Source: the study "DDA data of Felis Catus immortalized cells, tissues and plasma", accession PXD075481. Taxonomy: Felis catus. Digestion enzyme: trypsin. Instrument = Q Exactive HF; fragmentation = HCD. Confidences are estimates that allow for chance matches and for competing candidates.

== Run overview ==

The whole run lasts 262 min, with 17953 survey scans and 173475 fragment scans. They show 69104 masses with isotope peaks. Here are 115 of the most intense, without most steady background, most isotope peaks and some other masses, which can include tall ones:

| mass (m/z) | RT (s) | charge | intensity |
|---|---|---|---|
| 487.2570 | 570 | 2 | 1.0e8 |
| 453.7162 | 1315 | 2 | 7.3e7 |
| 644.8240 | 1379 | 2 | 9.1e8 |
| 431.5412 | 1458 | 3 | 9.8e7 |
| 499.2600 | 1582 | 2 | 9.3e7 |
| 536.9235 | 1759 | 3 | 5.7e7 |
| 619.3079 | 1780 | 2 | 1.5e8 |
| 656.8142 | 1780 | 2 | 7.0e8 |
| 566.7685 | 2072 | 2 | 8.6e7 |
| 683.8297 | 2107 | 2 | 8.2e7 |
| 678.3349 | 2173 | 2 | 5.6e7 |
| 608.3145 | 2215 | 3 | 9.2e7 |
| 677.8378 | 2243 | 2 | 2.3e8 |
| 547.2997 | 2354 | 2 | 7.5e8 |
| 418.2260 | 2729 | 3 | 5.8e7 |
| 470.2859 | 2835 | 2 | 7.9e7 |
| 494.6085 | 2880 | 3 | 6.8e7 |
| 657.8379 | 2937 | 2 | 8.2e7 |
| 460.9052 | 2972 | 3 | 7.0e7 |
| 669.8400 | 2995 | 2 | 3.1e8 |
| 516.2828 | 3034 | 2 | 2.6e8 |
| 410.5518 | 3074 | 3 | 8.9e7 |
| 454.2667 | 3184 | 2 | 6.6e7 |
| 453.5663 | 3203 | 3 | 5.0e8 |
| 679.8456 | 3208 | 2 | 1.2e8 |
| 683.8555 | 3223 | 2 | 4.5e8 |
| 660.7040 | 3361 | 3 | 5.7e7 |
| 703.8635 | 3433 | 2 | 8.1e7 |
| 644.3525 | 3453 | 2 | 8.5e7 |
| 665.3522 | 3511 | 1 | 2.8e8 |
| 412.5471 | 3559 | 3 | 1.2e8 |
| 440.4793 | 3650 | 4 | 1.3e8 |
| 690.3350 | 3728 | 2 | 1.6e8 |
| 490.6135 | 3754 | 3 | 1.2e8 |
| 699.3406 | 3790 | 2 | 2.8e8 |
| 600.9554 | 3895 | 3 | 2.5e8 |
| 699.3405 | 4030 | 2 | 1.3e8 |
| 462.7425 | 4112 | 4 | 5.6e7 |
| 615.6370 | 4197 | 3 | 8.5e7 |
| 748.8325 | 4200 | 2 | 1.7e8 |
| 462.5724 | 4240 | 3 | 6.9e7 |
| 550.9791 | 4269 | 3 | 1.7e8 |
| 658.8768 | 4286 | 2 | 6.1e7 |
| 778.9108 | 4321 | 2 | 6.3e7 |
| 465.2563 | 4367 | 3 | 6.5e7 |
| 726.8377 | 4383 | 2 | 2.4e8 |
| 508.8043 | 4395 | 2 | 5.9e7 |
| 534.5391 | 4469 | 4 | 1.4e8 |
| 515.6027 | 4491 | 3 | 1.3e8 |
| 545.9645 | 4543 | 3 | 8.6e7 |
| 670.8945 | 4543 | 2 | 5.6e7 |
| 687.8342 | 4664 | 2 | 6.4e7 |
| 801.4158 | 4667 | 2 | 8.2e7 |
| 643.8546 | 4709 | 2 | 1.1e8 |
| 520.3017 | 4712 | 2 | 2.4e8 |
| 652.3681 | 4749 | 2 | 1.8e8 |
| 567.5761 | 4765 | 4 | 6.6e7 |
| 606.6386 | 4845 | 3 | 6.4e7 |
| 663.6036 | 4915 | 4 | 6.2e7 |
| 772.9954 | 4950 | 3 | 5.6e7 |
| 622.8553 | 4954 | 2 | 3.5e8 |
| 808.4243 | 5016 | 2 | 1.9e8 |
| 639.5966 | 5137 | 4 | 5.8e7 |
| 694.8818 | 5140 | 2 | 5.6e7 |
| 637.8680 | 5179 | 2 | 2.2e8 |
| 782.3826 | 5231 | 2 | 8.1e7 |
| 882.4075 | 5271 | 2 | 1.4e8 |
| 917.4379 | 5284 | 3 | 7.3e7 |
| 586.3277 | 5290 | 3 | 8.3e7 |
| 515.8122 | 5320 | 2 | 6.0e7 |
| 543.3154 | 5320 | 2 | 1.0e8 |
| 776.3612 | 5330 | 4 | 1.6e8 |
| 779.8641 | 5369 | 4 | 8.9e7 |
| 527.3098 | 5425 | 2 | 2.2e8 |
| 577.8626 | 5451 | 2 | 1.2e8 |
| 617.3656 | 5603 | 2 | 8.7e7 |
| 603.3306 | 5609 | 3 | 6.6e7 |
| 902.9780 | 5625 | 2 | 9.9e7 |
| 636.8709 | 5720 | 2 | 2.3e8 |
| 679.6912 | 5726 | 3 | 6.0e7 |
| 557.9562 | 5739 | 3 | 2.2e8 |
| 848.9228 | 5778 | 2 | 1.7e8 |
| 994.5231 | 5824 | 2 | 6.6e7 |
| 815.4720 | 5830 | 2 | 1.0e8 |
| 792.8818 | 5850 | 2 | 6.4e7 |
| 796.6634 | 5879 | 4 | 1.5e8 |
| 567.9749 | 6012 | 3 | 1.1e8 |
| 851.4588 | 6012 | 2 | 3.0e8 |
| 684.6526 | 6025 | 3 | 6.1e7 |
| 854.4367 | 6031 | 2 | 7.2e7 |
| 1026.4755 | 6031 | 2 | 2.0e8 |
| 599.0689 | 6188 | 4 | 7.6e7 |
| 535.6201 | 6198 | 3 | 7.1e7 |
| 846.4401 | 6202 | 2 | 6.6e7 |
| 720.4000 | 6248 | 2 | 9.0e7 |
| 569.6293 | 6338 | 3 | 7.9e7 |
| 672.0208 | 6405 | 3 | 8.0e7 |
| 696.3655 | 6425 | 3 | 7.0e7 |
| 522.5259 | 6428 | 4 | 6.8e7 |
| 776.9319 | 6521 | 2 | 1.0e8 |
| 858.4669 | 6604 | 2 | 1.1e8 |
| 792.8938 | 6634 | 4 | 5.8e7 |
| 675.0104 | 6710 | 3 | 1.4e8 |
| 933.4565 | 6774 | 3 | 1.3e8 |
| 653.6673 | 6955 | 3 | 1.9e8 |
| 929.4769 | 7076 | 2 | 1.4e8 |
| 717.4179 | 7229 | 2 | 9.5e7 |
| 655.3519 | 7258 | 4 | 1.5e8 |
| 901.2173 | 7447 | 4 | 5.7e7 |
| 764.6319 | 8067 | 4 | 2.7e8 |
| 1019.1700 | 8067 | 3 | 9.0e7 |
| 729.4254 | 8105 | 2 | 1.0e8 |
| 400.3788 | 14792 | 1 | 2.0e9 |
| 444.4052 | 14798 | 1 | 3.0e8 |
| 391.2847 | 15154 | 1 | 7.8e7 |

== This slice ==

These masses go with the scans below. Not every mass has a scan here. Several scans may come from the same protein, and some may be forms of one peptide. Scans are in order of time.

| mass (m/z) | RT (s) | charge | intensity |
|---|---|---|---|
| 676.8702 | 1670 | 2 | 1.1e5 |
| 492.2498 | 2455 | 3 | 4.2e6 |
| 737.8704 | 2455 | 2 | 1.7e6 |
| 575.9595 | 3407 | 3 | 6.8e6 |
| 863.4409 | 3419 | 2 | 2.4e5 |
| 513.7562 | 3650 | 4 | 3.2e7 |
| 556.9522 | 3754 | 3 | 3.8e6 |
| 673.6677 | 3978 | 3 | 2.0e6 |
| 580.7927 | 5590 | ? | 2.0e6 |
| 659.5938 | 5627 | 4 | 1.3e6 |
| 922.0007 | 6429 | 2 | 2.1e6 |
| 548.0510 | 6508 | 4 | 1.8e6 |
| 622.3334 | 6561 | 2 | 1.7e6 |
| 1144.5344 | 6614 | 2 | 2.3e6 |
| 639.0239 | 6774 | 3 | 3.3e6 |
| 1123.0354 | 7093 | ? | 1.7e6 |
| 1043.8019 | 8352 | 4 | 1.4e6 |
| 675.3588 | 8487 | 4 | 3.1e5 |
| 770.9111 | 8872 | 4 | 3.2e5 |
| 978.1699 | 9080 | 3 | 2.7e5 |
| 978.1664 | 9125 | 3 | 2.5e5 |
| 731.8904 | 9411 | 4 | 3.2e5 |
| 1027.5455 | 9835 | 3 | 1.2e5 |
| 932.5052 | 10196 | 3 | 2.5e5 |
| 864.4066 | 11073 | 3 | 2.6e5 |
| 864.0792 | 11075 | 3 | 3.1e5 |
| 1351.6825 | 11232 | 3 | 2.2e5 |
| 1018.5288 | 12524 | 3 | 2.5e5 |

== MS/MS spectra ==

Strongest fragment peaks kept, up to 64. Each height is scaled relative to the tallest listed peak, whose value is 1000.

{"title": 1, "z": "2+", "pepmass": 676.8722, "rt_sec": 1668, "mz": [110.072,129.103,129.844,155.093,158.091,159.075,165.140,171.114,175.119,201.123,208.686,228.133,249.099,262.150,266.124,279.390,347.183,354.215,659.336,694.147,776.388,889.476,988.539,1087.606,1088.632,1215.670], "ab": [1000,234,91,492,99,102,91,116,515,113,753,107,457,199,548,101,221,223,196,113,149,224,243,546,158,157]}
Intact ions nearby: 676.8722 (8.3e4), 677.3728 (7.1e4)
Fragment ions: {"Imm-H": 110.072, "y1-NH3": 158.091, "y1": 175.119, "internal SI": 201.123, "internal QV": 228.133, "b2-NH3": 249.099, "y2": 262.150, "b2": 266.124, "b3-H2O": 347.183, "y7": 776.388, "y8": 889.476, "y9": 988.539, "y10": 1087.606, "y11": 1215.670}
Plausible peptides:
* HQVVIANSIESR (prob. 0.99)

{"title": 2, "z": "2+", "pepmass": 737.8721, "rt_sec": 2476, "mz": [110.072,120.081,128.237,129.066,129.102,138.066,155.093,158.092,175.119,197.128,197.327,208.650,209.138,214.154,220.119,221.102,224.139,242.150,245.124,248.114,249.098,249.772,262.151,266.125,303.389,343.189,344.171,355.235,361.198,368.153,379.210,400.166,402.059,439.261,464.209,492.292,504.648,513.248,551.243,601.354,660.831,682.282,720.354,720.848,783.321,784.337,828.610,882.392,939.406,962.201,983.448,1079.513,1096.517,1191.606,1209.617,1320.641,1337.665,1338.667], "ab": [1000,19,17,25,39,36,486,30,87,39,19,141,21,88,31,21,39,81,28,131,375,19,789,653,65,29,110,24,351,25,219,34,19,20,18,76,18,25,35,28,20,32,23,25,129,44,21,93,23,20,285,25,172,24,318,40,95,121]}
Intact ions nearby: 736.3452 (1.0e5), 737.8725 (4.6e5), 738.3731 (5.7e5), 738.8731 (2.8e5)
Fragment ions: {"Imm-H": 110.072, "y1-NH3": 158.092, "y1": 175.119, "internal QL-CO": 214.154, "internal QL": 242.150, "y2-NH3": 245.124, "b2-H2O": 248.114, "b2-NH3": 249.098, "y2": 262.151, "b2": 266.125, "internal QLI": 355.235, "b3-H2O": 361.198, "b3": 379.210, "y4": 464.209, "b4": 492.292, "y5": 551.243, "y12-NH3(2+)": 660.831, "y6": 682.282, "y7": 783.321, "y8": 882.392, "y9": 983.448, "y10-NH3": 1079.513, "y10": 1096.517, "y11-H2O": 1191.606, "y11": 1209.617, "y12-NH3": 1320.641, "y12": 1337.665, "y12 iso1": 1338.667}
Plausible peptides:
* HQLITVTMSSDSR (prob. 0.99)

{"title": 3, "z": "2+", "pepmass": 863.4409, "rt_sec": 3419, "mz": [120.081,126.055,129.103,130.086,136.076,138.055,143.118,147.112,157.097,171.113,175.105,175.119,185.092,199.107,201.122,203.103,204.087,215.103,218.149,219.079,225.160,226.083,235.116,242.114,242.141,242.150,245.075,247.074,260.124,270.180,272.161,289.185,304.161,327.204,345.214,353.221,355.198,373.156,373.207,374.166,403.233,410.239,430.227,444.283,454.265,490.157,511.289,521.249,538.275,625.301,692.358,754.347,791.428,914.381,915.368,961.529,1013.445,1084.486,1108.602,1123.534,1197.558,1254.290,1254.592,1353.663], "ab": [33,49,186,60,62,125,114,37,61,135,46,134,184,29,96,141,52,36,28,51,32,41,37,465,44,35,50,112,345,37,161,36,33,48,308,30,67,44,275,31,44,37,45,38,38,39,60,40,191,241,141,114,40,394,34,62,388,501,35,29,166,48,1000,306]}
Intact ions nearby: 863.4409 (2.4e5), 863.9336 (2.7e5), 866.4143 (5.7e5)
Fragment ions: {"internal VG-CO": 129.103, "internal GL-CO": 143.118, "internal VG": 157.097, "internal GL": 171.113, "a2": 175.105, "y1": 175.119, "b2-H2O": 185.092, "b2": 203.103, "b3-H2O": 242.114, "internal GLA": 242.150, "b3": 260.124, "internal GLV": 270.180, "internal TGL": 272.161, "y2": 304.161, "internal GLVG": 327.204, "a4": 345.214, "b4-H2O": 355.198, "b4": 373.207, "b5-H2O": 454.265, "b6-H2O": 511.289, "y4-NH3": 521.249, "y4": 538.275, "y5": 625.301, "y6": 754.347, "y7": 914.381, "y8": 1013.445, "y9": 1084.486, "y10": 1197.558, "y11": 1254.592, "y12": 1353.663}
Plausible peptides:
* TTGLVGLAVC[Carbamidomethyl]ESPHER (prob. 0.99)
Looks chimeric with: MDENEFVAVTSTNAAK, 2+, precursor 863.92. Ions: y1 147.112, y2 218.149, b2 247.074, y3 289.185, b4 490.157, y7 692.358, y8 791.428, y10 961.529, y11 1108.602

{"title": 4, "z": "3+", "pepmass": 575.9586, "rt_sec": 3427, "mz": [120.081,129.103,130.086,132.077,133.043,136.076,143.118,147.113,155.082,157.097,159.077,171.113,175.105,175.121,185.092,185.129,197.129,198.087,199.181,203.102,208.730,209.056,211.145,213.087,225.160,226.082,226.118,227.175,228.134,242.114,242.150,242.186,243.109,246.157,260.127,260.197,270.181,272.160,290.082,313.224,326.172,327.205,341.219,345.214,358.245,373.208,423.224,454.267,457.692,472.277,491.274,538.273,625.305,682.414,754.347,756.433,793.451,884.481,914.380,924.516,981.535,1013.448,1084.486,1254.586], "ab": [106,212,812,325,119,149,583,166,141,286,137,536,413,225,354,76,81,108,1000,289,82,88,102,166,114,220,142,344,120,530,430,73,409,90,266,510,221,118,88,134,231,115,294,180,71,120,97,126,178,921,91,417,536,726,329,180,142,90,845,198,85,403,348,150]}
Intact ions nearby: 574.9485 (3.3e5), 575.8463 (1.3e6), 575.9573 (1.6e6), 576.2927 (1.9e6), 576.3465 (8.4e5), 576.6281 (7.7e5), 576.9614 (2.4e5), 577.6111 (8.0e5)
The same neutral mass as scan 3, in a different charge state and at about the same time. Recurring here: that scan's y1, y4, y5, y6, y7, y8, y9 and y11.
Fragment ions: {"Imm-C(cam)": 133.043, "a2": 175.105, "y1": 175.121, "b2-H2O": 185.092, "b2": 203.102, "b3-H2O": 242.114, "internal GLA": 242.150, "b3": 260.127, "internal GLV": 270.181, "internal TGL": 272.160, "internal GLVG": 327.205, "internal VGLA": 341.219, "a4": 345.214, "b4": 373.208, "b5-H2O": 454.267, "y7(2+)": 457.692, "b5": 472.277, "y4": 538.273, "y5": 625.305, "y6": 754.347, "y7": 914.380, "y8": 1013.448, "y9": 1084.486, "y11": 1254.586}
Plausible peptides:
* TTGLVGLAVC[Carbamidomethyl]ESPHER (prob. 0.99)

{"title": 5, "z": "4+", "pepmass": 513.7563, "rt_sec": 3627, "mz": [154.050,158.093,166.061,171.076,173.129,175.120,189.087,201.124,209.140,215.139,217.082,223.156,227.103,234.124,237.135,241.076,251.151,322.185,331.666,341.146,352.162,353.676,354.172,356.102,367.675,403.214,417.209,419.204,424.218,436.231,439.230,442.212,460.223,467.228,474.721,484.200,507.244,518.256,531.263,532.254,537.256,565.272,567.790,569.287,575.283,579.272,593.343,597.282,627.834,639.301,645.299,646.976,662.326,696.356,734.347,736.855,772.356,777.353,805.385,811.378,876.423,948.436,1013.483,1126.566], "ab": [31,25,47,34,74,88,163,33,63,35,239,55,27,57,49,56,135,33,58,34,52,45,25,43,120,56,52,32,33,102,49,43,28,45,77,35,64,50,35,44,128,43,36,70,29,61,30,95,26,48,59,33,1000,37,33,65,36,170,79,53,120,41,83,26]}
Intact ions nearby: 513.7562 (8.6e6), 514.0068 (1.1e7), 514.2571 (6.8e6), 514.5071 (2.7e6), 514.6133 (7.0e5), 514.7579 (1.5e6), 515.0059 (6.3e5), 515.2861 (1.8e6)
Fragment ions: no assignments
Plausible peptides: unidentified

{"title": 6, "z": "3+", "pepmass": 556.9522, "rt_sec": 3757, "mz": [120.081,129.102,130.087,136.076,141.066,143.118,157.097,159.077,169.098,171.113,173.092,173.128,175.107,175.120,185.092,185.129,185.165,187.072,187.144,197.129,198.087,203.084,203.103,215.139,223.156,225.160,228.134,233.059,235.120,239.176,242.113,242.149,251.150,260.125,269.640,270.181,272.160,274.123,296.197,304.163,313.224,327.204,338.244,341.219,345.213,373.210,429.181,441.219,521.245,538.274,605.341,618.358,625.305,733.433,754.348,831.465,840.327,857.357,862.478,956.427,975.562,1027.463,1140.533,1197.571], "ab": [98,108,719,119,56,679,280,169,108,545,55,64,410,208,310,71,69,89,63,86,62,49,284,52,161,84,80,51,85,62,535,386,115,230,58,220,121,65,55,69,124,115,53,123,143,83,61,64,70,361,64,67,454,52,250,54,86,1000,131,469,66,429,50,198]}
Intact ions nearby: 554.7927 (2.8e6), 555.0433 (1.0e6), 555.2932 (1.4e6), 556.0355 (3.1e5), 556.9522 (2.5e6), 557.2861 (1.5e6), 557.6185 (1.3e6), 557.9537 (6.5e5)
Relative to scan 4, this peptide measures about 57.02 Da lighter. Shared peaks include that scan's b2, b3, b4, y1, y4, y5 and y6. Moved by the same mass, divided by the ion's charge: that scan's y7 to 857.357, y7(2+) to 429.181, y8 to 956.427, y9 to 1027.463, y11 to 1197.571.
Fragment ions: {"internal VG-CO": 129.102, "internal TG-H2O": 141.066, "internal GL-CO": 143.118, "internal VG": 157.097, "internal TG": 159.077, "internal GL": 171.113, "a2": 175.107, "y1": 175.120, "b2-H2O": 185.092, "internal LA": 185.129, "internal VC": 203.084, "b2": 203.103, "internal CE": 233.059, "internal PH": 235.120, "b3-H2O": 242.113, "internal GLA": 242.149, "b3": 260.125, "y4(2+)": 269.640, "internal GLV": 270.181, "internal TGL": 272.160, "internal AVC": 274.123, "y2": 304.163, "internal GLVG": 327.204, "internal VGLA": 341.219, "a4": 345.213, "b4": 373.210, "y7(2+)": 429.181, "y3": 441.219, "y4-NH3": 521.245, "y4": 538.274, "y5": 625.305, "y6": 754.348, "y7-NH3": 840.327, "y7": 857.357, "y8": 956.427, "y9": 1027.463, "y11": 1197.571}
Plausible peptides:
* TTGLVGLAVCESPHER (prob. 0.99)

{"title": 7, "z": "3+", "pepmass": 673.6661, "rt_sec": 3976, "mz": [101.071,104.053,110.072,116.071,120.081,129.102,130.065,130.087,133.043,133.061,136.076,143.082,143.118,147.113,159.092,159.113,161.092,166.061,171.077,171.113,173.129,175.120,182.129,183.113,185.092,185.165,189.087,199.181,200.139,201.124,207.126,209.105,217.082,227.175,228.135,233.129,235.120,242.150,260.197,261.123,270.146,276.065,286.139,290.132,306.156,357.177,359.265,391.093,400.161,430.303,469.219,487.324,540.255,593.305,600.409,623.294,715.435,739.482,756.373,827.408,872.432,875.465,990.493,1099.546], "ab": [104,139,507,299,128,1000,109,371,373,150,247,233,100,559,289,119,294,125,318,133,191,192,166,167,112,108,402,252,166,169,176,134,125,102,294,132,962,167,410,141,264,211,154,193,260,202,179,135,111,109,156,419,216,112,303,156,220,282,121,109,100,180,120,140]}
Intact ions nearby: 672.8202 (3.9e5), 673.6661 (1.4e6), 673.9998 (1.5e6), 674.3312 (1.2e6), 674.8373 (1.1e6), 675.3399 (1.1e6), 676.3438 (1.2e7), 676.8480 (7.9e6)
Fragment ions: {"Imm-H": 110.072, "y1-H2O": 129.102, "y1-NH3": 130.087, "Imm-C(cam)": 133.043, "Imm-Y": 136.076, "y1": 147.113, "a2": 161.092, "b2-H2O": 171.077, "b2": 189.087, "internal GAV": 228.135, "internal LGA": 242.150, "y2": 260.197, "b3-H2O": 270.146, "internal DLG": 286.139, "internal PHA": 306.156, "internal DLGA": 357.177, "y3": 359.265, "internal DC[Carbamidomethyl]D": 391.093, "y4": 430.303, "internal PHAY": 469.219, "y5": 487.324, "internal PHAYA": 540.255, "b6": 593.305, "y6": 600.409, "y7": 715.435, "b7": 756.373, "b8": 827.408, "y8": 875.465, "y9": 990.493}
Plausible peptides:
* STVPHAYATTDC[Carbamidomethyl]DLGAVLK (prob. 0.99)

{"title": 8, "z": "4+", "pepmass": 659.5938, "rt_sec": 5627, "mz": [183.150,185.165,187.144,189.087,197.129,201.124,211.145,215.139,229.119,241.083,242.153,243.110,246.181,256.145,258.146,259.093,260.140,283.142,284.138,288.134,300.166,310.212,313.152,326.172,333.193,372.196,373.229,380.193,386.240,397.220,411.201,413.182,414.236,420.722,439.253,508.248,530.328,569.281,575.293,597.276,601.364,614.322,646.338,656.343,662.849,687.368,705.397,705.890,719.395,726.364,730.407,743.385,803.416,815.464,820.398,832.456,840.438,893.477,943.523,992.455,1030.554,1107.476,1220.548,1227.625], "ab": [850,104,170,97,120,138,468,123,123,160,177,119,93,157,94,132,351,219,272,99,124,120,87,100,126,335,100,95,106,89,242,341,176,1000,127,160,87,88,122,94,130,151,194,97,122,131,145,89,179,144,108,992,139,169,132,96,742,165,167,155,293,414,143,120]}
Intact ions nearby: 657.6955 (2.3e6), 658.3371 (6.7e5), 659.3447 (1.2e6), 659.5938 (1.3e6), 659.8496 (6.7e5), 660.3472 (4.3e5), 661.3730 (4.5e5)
Fragment ions: {"internal PL-CO": 183.150, "internal VE-CO": 201.124, "internal PL": 211.145, "internal VE": 229.119, "internal EE-H2O": 241.083, "internal NQ": 243.110, "internal PW-CO": 256.145, "internal EE": 259.093, "b2": 260.140, "internal PAN": 283.142, "internal PW": 284.138, "internal PLV": 310.212, "y2": 333.193, "y6(2+)": 372.196, "b3": 373.229, "internal PPAN": 380.193, "internal PANQ": 411.201, "internal PWE": 413.182, "y7(2+)": 420.722, "internal EPLV": 439.253, "y4": 575.293, "internal PANQW": 597.276, "b9(2+)": 614.322, "y5": 646.338, "b10(2+)": 662.849, "b5": 687.368, "b11(2+)": 719.395, "y6-NH3": 726.364, "y6": 743.385, "b6": 815.464, "y7": 840.438, "b17(2+)": 1030.554, "b9": 1227.625}
Plausible peptides:
* KMIQWKPWEPLVEEPPANQWK selected as M+1 (prob. 0.99)

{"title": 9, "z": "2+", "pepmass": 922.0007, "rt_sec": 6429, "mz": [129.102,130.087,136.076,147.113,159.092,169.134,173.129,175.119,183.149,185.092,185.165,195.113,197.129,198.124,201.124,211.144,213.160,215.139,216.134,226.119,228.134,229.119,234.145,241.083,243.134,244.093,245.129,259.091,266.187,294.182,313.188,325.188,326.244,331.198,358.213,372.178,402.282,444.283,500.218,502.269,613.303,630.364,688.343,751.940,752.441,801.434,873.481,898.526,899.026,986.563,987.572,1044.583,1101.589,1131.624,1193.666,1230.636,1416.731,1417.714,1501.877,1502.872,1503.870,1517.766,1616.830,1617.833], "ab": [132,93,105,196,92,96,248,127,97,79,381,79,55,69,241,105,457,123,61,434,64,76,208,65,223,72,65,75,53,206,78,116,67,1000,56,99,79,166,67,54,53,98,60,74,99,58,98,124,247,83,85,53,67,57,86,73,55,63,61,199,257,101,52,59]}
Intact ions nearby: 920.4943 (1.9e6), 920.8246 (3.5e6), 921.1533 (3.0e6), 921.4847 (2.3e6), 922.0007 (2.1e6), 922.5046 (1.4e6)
Fragment ions: {"y1-H2O": 129.102, "y1-NH3": 130.087, "y1": 147.113, "Imm-W": 159.092, "a2": 185.165, "b2": 213.160, "y2-H2O": 216.134, "y2": 234.145, "y3-H2O": 313.188, "b3": 326.244, "y3": 331.198, "internal PFI": 358.213, "internal IEE": 372.178, "y4": 444.283, "y5": 630.364, "y7-NH3": 873.481, "y8": 987.572, "y9": 1044.583, "y10": 1131.624, "y13": 1517.766}
Plausible peptides:
* LVIEEQSGPFIWIPSK (prob. 0.99)

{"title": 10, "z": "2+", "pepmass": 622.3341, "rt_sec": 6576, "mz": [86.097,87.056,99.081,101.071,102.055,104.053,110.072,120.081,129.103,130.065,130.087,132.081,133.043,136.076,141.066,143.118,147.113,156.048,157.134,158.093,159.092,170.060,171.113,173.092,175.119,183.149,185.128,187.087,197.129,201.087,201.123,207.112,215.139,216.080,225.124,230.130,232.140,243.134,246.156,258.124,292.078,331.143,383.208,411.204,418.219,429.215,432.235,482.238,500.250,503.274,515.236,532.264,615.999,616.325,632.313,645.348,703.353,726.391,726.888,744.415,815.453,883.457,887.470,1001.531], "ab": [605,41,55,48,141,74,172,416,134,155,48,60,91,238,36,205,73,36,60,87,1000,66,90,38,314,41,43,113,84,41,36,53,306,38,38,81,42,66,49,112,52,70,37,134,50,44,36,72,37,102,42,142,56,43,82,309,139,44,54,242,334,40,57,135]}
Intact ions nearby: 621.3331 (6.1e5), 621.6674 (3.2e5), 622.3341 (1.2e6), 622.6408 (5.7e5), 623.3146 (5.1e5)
Fragment ions: {"Imm-L/I": 86.097, "Imm-N": 87.056, "a1": 102.055, "internal AV-CO": 143.118, "y1-NH3": 158.093, "Imm-W": 159.092, "internal AV": 171.113, "y1": 175.119, "a2": 215.139, "b2-H2O": 225.124, "internal WA-CO": 230.130, "b2": 243.134, "internal WA": 258.124, "b3-H2O": 411.204, "y3": 418.219, "b3": 429.215, "b4-H2O": 482.238, "b4": 500.250, "y4-NH3": 515.236, "y4": 532.264, "y5": 645.348, "y6": 744.415, "y7": 815.453, "y8": 1001.531}
Plausible peptides:
* ELWAVLNGWR (prob. 0.99)

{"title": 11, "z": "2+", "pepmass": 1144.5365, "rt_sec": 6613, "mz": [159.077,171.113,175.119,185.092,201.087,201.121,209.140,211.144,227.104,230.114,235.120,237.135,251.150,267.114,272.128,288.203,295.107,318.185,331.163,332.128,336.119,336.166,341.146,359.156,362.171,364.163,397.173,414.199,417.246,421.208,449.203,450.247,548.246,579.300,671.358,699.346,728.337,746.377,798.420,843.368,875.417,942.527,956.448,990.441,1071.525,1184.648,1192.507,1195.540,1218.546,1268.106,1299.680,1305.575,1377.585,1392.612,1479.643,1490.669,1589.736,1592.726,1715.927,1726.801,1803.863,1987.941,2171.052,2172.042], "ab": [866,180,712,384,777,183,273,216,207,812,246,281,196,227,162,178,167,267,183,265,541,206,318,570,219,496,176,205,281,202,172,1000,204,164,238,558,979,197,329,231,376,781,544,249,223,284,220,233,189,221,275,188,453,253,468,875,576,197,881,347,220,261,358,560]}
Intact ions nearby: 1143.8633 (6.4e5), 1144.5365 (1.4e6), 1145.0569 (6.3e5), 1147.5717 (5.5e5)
Fragment ions: {"y1": 175.119, "b3": 336.119, "a4": 421.208, "b4": 449.203, "b6": 699.346, "y5": 746.377, "b7": 798.420, "y6": 875.417, "y7": 990.441, "y9": 1192.507, "y11": 1377.585, "y12": 1490.669, "y13": 1589.736, "y14": 1726.801}
Plausible peptides:
* YGDILHVINASDDEWWQAR (prob. 0.99)
Looks chimeric with: SAAEMYGSVPEHPSPSPLLSSSFDLDYDFQR, 3+, precursor 1143.86. Ions: b2 159.077, b3 230.114, b4 359.156, y3 450.247, y5 728.337, y6 843.368, y7 956.448, y9 1218.546, y10 1305.575, y11 1392.612, y12 1479.643, y13 1592.726

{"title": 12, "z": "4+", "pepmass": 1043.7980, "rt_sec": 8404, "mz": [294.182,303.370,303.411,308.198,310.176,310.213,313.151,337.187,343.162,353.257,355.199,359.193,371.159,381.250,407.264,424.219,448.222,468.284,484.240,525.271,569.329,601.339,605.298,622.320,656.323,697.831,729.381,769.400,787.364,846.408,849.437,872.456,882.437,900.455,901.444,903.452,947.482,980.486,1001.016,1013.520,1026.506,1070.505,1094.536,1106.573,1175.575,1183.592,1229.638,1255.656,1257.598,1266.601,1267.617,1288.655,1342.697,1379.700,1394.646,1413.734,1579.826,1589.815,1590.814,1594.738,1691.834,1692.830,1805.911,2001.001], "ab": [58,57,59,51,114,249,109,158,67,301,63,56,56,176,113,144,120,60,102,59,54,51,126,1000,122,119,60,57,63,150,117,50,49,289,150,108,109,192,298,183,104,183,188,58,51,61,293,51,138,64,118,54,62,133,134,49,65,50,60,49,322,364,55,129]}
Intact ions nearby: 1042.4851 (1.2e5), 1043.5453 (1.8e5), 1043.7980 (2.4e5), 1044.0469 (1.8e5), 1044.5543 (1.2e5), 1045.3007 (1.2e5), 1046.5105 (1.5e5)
Fragment ions: no assignments
Plausible peptides: no peptide assigned

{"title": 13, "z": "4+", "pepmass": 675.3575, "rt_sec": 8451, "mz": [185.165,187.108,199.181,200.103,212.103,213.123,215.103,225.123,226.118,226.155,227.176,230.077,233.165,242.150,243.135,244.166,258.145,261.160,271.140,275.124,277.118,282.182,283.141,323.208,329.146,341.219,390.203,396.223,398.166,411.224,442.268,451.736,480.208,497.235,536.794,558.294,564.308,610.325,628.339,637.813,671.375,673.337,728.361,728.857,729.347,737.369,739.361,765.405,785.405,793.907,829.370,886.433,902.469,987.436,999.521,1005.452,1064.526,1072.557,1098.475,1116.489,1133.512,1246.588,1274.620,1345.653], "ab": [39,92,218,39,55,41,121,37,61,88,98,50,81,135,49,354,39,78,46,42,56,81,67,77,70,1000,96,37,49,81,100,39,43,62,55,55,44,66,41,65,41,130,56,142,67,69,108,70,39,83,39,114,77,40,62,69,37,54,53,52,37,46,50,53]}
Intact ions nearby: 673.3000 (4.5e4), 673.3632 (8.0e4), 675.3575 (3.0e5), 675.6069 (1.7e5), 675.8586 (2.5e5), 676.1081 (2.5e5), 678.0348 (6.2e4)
Fragment ions: {"a2": 187.108, "internal LL-CO": 199.181, "internal QA": 200.103, "internal NP": 212.103, "y4-NH3(2+)": 213.123, "b2": 215.103, "internal IE-H2O": 225.123, "y2-H2O": 226.155, "internal LL": 227.176, "internal DN": 230.077, "internal FL-CO": 233.165, "internal LQ": 242.150, "internal IE": 243.135, "y2": 244.166, "internal FL": 261.160, "internal HH": 275.124, "internal EF": 277.118, "internal PAI": 282.182, "internal NPA": 283.141, "y3-H2O": 323.208, "b3": 329.146, "y3": 341.219, "internal IEF": 390.203, "internal NPAI": 396.223, "internal DNPA": 398.166, "internal PAIE": 411.224, "y4": 442.268, "y7(2+)": 451.736, "b5-NH3": 480.208, "b5": 497.235, "y9(2+)": 536.794, "internal PAIEF": 558.294, "b6": 610.325, "y5": 628.339, "y11(2+)": 637.813, "internal PAIEFL": 671.375, "y12(2+)": 673.337, "y13-H2O(2+)": 728.361, "y13-NH3(2+)": 728.857, "y13(2+)": 737.369, "b7": 739.361, "y6": 765.405, "y14-NH3(2+)": 785.405, "y14(2+)": 793.907, "b8": 886.433, "y7": 902.469, "b9": 999.521, "y9": 1072.557, "y11": 1274.620, "y12": 1345.653}
Plausible peptides:
* VDNPAIEFLLLQASDGIHHWTPPK (prob. 0.99)

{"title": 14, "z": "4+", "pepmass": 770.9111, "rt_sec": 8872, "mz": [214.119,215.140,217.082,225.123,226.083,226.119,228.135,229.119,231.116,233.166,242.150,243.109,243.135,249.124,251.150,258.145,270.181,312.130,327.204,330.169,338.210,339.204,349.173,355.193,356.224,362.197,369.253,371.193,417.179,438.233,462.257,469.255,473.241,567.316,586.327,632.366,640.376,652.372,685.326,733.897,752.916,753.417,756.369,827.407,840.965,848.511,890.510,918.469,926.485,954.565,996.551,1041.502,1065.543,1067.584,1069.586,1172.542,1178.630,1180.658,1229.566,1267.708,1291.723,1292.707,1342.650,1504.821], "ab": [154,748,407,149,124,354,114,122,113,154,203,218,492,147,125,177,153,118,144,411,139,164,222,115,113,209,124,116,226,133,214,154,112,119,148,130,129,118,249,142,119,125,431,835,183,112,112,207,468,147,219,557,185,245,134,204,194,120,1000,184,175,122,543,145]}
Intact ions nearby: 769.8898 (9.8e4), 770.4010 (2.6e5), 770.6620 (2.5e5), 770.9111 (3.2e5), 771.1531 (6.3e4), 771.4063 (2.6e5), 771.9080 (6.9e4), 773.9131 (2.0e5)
Fragment ions: {"internal GGV": 214.119, "a2": 215.140, "b2-H2O": 225.123, "internal IGG": 228.135, "b2": 243.135, "y2-NH3": 258.145, "internal GVI": 270.181, "internal IGGV": 327.204, "b3-H2O": 338.210, "b3": 356.224, "y3": 438.233, "b5-H2O": 586.327, "y5": 652.372, "y13(2+)": 752.916, "y13(2+) iso1": 753.417, "y7": 918.469, "y8": 1065.543, "y9": 1178.630, "y10": 1291.723, "y13": 1504.821}
Plausible peptides:
* EILFTVDNSINQSIGGVILFHETLYQK selected as M+2 (prob. 0.55)
* EILFTVDN[Deamidated]SINQSIGGVILFHETLYQK selected as M+1 (prob. 0.15)
* EILFTVDNSIN[Deamidated]QSIGGVILFHETLYQK selected as M+1 (prob. 0.15)

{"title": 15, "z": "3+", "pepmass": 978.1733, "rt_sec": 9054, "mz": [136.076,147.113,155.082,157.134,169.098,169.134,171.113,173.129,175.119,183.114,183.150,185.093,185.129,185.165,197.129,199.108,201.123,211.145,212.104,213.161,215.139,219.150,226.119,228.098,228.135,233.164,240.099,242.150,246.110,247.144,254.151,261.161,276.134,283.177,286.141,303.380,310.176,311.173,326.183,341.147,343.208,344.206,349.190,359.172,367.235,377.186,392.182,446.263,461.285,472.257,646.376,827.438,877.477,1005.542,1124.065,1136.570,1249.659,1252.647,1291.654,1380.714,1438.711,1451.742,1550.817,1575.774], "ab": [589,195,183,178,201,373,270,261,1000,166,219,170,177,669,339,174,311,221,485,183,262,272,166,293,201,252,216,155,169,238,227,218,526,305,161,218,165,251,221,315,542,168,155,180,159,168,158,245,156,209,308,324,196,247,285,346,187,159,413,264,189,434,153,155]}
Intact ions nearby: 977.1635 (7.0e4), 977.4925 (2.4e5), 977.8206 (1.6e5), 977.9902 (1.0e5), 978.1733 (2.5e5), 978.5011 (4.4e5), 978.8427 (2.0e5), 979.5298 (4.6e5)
Fragment ions: {"y1": 175.119, "internal PGG": 212.104, "internal VPG": 254.151, "b3": 276.134, "internal VPGG": 311.173, "y4": 461.285, "b5-H2O": 472.257, "y8": 877.477, "y9": 1005.542, "y22(2+)": 1124.065, "y10": 1136.570, "y11": 1249.659, "y12": 1380.714, "y13": 1451.742, "y14": 1550.817}
Plausible peptides:
* AGFITPVPGGVGPMTVAMLMQSTVESAKR (prob. 0.90)

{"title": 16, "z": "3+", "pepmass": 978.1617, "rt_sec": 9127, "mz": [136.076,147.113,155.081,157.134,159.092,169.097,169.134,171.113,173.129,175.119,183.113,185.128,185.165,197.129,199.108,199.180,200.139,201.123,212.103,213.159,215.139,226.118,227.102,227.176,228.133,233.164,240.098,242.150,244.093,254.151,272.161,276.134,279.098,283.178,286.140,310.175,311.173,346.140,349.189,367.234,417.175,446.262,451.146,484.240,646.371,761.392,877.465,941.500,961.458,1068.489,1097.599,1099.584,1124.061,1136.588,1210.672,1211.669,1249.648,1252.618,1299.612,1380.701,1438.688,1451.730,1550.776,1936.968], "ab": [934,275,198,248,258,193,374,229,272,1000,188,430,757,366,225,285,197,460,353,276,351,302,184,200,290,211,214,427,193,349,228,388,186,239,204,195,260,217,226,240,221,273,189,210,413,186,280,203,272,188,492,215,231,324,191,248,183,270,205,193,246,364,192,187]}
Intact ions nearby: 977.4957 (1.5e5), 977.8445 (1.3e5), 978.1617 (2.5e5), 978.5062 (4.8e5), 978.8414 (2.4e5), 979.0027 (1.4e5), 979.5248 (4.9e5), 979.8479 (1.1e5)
Same precursor as scan 15. Shared peaks include scan 15's b3, y1, y8, y10, y11, y12, y13 and y22(2+).
Fragment ions: {"y1": 175.119, "b3": 276.134, "y8": 877.465, "y22(2+)": 1124.061, "y10": 1136.588, "y11": 1249.648, "y12": 1380.701, "y13": 1451.730, "y14": 1550.776, "y18": 1936.968}
Plausible peptides:
* AGFITPVPGGVGPMTVAMLMQSTVESAKR (prob. 0.90)

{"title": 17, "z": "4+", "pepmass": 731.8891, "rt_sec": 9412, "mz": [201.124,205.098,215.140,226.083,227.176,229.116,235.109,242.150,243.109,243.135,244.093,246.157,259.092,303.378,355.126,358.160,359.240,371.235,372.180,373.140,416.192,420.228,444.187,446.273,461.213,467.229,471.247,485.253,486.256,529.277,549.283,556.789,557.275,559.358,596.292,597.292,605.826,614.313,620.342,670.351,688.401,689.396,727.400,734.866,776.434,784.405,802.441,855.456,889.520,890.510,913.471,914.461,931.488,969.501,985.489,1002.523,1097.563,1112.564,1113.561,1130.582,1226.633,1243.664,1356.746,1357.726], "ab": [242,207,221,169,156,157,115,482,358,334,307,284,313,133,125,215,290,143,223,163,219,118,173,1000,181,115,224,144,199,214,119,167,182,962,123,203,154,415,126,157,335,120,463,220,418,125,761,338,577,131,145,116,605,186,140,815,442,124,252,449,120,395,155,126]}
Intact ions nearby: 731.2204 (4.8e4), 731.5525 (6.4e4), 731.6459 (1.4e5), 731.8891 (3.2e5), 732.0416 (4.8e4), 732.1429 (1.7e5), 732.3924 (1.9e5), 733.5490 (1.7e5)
Fragment ions: {"internal LS": 201.124, "internal LE-CO": 215.140, "internal IL": 227.176, "internal EV": 229.116, "internal QL": 242.150, "internal QGG": 243.109, "internal LE": 243.135, "internal DQ": 244.093, "y2": 246.157, "internal EE": 259.092, "internal LED": 358.160, "y3": 359.240, "internal LEE": 372.180, "y4": 446.273, "internal LEEV": 471.247, "b9(2+)": 485.253, "b4": 486.256, "b10(2+)": 549.283, "y10-H2O(2+)": 556.789, "y10-NH3(2+)": 557.275, "y5": 559.358, "b5-NH3": 597.292, "b11(2+)": 605.826, "b5": 614.313, "b12(2+)": 670.351, "y6": 688.401, "b6": 727.400, "b13(2+)": 734.866, "b14(2+)": 784.405, "y7": 802.441, "b7": 855.456, "y8-H2O": 913.471, "y8-NH3": 914.461, "y8": 931.488, "b9": 969.501, "y9-NH3": 985.489, "y9": 1002.523, "b10": 1097.563, "y10-H2O": 1112.564, "y10-NH3": 1113.561, "y10": 1130.582, "y11-NH3": 1226.633, "y11": 1243.664, "y12": 1356.746}
Plausible peptides:
* KLEDQLQGGQLEEVILQAENELSLAR selected as M+1 (prob. 0.99)

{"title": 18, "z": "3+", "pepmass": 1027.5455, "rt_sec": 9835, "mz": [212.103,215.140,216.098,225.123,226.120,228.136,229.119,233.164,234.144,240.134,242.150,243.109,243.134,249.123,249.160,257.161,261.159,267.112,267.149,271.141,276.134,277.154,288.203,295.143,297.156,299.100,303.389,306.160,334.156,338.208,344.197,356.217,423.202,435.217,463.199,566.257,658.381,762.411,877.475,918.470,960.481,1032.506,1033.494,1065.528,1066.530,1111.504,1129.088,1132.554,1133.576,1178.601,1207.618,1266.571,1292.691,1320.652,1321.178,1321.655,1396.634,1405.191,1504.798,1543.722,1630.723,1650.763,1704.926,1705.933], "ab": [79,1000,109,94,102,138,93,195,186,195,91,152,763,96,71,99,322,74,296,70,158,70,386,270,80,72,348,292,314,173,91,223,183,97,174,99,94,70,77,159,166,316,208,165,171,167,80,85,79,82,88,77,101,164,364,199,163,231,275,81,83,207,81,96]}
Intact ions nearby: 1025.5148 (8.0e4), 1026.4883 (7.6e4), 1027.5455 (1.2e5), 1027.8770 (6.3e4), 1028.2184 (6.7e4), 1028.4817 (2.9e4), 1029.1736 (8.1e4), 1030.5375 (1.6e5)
Fragment ions: {"a2": 215.140, "b2-H2O": 225.123, "b2": 243.134, "y2-H2O": 257.161, "b3-H2O": 338.208, "b3": 356.217, "y7": 918.470, "y8": 1065.528, "y8 iso1": 1066.530, "y9": 1178.601, "b24(2+)": 1321.178, "y13": 1504.798, "y15": 1704.926, "y15 iso1": 1705.933}
Plausible peptides:
* EILFTVDNSINQSIGGVILFHETLYQK selected as M+2 (prob. 0.45)
* EILFTVDN[Deamidated]SINQSIGGVILFHETLYQK selected as M+1 (prob. 0.25)
* EILFTVDNSIN[Deamidated]QSIGGVILFHETLYQK selected as M+1 (prob. 0.10)

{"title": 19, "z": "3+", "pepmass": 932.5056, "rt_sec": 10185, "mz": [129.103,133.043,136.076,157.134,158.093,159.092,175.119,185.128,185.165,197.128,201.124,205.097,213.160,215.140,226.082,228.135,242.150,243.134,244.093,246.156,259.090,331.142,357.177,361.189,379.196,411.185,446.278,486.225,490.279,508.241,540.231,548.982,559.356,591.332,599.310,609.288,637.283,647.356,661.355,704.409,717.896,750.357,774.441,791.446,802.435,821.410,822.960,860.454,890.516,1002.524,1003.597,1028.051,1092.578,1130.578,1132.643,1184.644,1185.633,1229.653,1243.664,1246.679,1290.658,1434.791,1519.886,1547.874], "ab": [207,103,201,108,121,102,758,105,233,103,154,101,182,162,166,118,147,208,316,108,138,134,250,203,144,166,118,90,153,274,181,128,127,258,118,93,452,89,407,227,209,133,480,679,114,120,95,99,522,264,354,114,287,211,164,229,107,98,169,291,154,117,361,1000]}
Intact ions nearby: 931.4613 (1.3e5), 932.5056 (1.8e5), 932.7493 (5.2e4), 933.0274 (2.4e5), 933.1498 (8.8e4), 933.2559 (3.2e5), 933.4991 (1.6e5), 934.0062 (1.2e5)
Fragment ions: {"y1-NH3": 158.093, "y1": 175.119, "a2": 215.140, "b2": 243.134, "y2": 246.156, "y4": 446.278, "b4": 486.225, "y5": 559.356, "b5": 599.310, "y7": 802.435, "y9": 1002.524, "y10": 1130.578, "y11": 1243.664}
Plausible peptides:
* LEDQLQGGQLEEVILQAENELSLAR (prob. 0.90)

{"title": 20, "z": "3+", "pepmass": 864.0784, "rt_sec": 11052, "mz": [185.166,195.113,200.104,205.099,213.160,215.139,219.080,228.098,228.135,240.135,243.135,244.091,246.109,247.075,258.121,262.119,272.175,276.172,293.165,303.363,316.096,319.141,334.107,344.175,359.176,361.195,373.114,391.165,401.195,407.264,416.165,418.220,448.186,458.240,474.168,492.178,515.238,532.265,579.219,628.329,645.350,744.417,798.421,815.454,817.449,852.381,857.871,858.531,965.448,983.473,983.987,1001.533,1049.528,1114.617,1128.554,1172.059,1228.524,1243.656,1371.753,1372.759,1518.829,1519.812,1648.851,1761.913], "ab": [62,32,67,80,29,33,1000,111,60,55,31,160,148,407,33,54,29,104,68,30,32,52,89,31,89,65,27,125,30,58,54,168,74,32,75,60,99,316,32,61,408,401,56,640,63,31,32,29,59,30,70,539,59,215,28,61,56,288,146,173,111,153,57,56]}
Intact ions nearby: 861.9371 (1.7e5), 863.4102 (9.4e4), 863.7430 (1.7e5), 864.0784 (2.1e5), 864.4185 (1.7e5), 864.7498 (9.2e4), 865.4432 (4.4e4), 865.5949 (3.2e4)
Fragment ions: {"internal VL-CO": 185.166, "internal GF": 205.099, "internal VL": 213.160, "internal EL-CO": 215.139, "a2": 219.080, "internal SGT-H2O": 228.098, "internal LN": 228.135, "internal EL": 243.135, "internal SGT": 246.109, "b2": 247.075, "y4-NH3(2+)": 258.121, "internal FK": 276.172, "b3-H2O": 316.096, "b3": 334.107, "y2-NH3": 344.175, "y2": 361.195, "b4-H2O": 373.114, "y3-NH3": 401.195, "y3": 418.220, "b5-H2O": 474.168, "b5": 492.178, "y4-NH3": 515.238, "y4": 532.265, "y5-NH3": 628.329, "y5": 645.350, "y6": 744.417, "y7-NH3": 798.421, "y7": 815.454, "y16(2+)": 983.987, "y8": 1001.533, "y17(2+)": 1049.528, "y9": 1114.617, "y19(2+)": 1128.554, "y20(2+)": 1172.059, "y10": 1243.656, "y11": 1371.753, "y11 iso1": 1372.759, "y12": 1518.829}
Plausible peptides:
* DMSGTMGFN[Deamidated]EFKELWAVLNGWR selected as M+1 (prob. 0.85)

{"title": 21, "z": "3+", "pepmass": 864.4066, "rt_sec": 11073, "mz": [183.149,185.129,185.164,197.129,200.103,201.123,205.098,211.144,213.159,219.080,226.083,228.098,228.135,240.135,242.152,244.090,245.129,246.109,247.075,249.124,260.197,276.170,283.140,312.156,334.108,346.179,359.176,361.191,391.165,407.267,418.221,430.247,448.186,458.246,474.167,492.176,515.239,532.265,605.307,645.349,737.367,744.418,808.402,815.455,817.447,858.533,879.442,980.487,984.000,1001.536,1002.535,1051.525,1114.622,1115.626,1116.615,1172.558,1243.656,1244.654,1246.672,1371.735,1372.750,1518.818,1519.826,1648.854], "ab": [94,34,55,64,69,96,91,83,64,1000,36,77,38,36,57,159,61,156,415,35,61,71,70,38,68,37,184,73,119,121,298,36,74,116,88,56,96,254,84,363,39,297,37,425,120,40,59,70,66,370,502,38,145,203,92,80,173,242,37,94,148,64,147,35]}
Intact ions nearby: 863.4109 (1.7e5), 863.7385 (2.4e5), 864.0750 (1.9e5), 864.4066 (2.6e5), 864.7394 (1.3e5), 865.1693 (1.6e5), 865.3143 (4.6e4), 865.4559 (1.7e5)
Fragment ions: {"internal VL-CO": 185.164, "internal GF": 205.098, "internal VL": 213.159, "a2": 219.080, "internal SGT-H2O": 228.098, "internal LN": 228.135, "internal SGT": 246.109, "b2": 247.075, "internal FK": 276.170, "b3": 334.108, "y3": 418.221, "b5-H2O": 474.167, "b5": 492.176, "y4-NH3": 515.239, "y4": 532.265, "y5": 645.349, "y6": 744.418, "y7": 815.455, "y16(2+)": 984.000, "y8": 1001.536, "y8 iso1": 1002.535, "y9": 1114.622, "y9 iso1": 1115.626, "y10": 1243.656, "y10 iso1": 1244.654, "y12": 1518.818, "y12 iso1": 1519.826}
Plausible peptides:
* DMSGTMGFN[Deamidated]EFKELWAVLNGWR selected as M+2 (prob. 0.85)

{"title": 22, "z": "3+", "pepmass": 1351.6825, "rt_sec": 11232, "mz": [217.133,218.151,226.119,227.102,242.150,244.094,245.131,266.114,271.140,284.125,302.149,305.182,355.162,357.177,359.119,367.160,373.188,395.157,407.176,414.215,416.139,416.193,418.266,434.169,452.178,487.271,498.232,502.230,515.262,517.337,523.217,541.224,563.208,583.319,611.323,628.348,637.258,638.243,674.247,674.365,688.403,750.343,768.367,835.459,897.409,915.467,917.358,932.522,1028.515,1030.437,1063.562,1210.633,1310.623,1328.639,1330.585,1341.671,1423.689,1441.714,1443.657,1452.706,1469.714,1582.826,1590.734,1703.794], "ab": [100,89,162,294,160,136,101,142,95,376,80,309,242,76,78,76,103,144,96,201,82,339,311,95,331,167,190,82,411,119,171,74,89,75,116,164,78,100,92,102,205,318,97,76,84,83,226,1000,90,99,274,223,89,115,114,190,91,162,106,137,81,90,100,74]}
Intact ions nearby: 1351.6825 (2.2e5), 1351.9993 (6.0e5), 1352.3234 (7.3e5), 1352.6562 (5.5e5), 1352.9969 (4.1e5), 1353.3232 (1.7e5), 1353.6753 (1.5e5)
Fragment ions: {"internal PF-CO": 217.133, "y2": 218.151, "internal PQ": 226.119, "internal PE": 227.102, "internal LQ": 242.150, "internal DQ": 244.094, "internal PF": 245.131, "b3-H2O": 266.114, "internal GNV": 271.140, "b3": 284.125, "internal PFG": 302.149, "y3": 305.182, "internal PQE": 355.162, "internal QDI": 357.177, "internal DQD": 359.119, "internal LQM": 373.188, "b4-H2O": 395.157, "internal QMF": 407.176, "internal IYH": 414.215, "internal GDQD": 416.139, "internal PFGN": 416.193, "y4": 418.266, "b5-H2O": 452.178, "internal PQEF": 502.230, "internal PFGNV": 515.262, "y5": 517.337, "b6-H2O": 523.217, "b6": 541.224, "internal PFGNVI": 628.348, "b7-H2O": 637.258, "b7-NH3": 638.243, "y7": 688.403, "b8-H2O": 750.343, "y8": 835.459, "b9-H2O": 897.409, "y9": 932.522, "b10": 1028.515, "y10": 1063.562, "y11": 1210.633, "b12-H2O": 1310.623, "b12": 1328.639, "y12": 1341.671, "b13-H2O": 1423.689, "b13": 1441.714, "y13-NH3": 1452.706, "y13": 1469.714, "y14": 1582.826}
Plausible peptides:
* EGPEGANLFIYHLPQEFGDQDILQMFMPFGNVISAK (prob. 0.99)

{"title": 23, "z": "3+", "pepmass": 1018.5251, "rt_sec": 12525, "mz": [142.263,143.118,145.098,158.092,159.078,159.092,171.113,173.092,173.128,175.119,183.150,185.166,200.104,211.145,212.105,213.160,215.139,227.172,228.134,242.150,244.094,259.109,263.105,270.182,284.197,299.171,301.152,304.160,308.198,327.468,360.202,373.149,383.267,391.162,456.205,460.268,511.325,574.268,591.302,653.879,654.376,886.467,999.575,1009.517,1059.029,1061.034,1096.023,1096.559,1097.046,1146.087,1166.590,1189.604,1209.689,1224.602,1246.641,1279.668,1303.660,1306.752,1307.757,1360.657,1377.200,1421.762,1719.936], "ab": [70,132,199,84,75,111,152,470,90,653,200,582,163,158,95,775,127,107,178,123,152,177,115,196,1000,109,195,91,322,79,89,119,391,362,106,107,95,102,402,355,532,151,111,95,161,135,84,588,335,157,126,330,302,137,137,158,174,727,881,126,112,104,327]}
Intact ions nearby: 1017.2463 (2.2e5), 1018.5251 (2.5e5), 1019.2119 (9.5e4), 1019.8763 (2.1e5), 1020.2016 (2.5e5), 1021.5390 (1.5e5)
Fragment ions: {"a2": 145.098, "y1-NH3": 158.092, "b2": 173.092, "y1": 175.119, "internal AVL": 284.197, "b3": 301.152, "y2": 304.160, "internal QFD": 391.162, "y3": 460.268, "y4-NH3": 574.268, "y4": 591.302, "y19(2+)": 1061.034, "y20(2+)": 1096.559, "y21(2+)": 1146.087, "y22(2+)": 1189.604, "y24(2+)": 1303.660, "y12-NH3": 1360.657, "y25(2+)": 1377.200}
Plausible peptides:
* TAQFDISVASEIMAVLALTGSLEDMRER (prob. 0.90)

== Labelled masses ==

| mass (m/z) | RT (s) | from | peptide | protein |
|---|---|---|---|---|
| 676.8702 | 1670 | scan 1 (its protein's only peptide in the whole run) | HQVVIANSIESR | PPCS (rests on one peptide) |
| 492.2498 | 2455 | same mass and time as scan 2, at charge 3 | HQLITVTMSSDSR | PDHX |
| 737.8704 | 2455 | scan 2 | HQLITVTMSSDSR | PDHX |
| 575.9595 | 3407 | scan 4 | TTGLVGLAVC[Carbamidomethyl]ESPHER | NDUFA5 |
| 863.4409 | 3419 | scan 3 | TTGLVGLAVC[Carbamidomethyl]ESPHER | NDUFA5 |
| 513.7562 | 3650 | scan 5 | unlabelled | - |
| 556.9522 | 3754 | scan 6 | TTGLVGLAVCESPHER | NDUFA5 |
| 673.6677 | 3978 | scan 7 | STVPHAYATTDC[Carbamidomethyl]DLGAVLK | PDHX |
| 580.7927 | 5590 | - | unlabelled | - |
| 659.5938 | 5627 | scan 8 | KMIQWKPWEPLVEEPPANQWK selected as M+1 | NDUFA5 |
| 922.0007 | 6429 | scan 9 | LVIEEQSGPFIWIPSK | DLG2 |
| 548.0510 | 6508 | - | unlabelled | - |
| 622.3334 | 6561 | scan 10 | ELWAVLNGWR | SRI |
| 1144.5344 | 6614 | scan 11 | YGDILHVINASDDEWWQAR | DLG2 |
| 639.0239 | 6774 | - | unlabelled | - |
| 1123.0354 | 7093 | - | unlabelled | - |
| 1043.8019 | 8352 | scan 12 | unlabelled | - |
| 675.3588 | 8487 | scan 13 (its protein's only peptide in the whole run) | VDNPAIEFLLLQASDGIHHWTPPK | NUDT2 (rests on one peptide) |
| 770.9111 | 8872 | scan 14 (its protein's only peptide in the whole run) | EILFTVDNSINQSIGGVILFHETLYQK selected as M+2 (uncertain) | ALDOB (rests on one peptide) |
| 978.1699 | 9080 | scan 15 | AGFITPVPGGVGPMTVAMLMQSTVESAKR | MTHFD1 |
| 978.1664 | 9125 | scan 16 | AGFITPVPGGVGPMTVAMLMQSTVESAKR | MTHFD1 |
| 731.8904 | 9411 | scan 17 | KLEDQLQGGQLEEVILQAENELSLAR selected as M+1 | NDUFA5 |
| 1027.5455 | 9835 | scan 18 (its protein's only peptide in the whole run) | EILFTVDNSINQSIGGVILFHETLYQK selected as M+2 (uncertain) | ALDOB (rests on one peptide) |
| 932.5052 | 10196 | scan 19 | LEDQLQGGQLEEVILQAENELSLAR | NDUFA5 |
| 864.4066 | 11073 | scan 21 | DMSGTMGFN[Deamidated]EFKELWAVLNGWR selected as M+2 | SRI |
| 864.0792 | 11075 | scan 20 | DMSGTMGFN[Deamidated]EFKELWAVLNGWR selected as M+1 | SRI |
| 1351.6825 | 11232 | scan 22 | EGPEGANLFIYHLPQEFGDQDILQMFMPFGNVISAK | CELF2 |
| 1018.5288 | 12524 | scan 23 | TAQFDISVASEIMAVLALTGSLEDMRER | MTHFD1 |

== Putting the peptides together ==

- Scans 2 and 7: 2 peptides of Dihydrolipoamide acetyltransferase component of pyruvate dehydrogenase complex (PDHX, A0ABI7YLK9). These scans cover residues 352-370 and 520-532 of its 557 residues.
- Scans 3, 4, 6, 8, 17 and 19: 4 peptides of NADH dehydrogenase [ubiquinone] 1 alpha subcomplex subunit 5 (NDUFA5, A0ABI7W182). These scans cover residues 8-23 and 67-113 of its 117 residues.
- Scans 9 and 11: 2 peptides of Discs large MAGUK scaffold protein 2 (DLG2, A0ABI7Z6U2). These scans cover residues 564-582 and 834-849 of its 852 residues.
- Scans 10, 20 and 21: 2 peptides of EF-hand domain-containing protein (SRI, A0ABI7WBZ3). These scans cover residues 134-155 of its 247 residues.
- Scans 15, 16 and 23: 2 peptides of C-1-tetrahydrofolate synthase, cytoplasmic (MTHFD1, A0ABI8A560). These scans cover residues 265-293 and 558-585 of its 935 residues.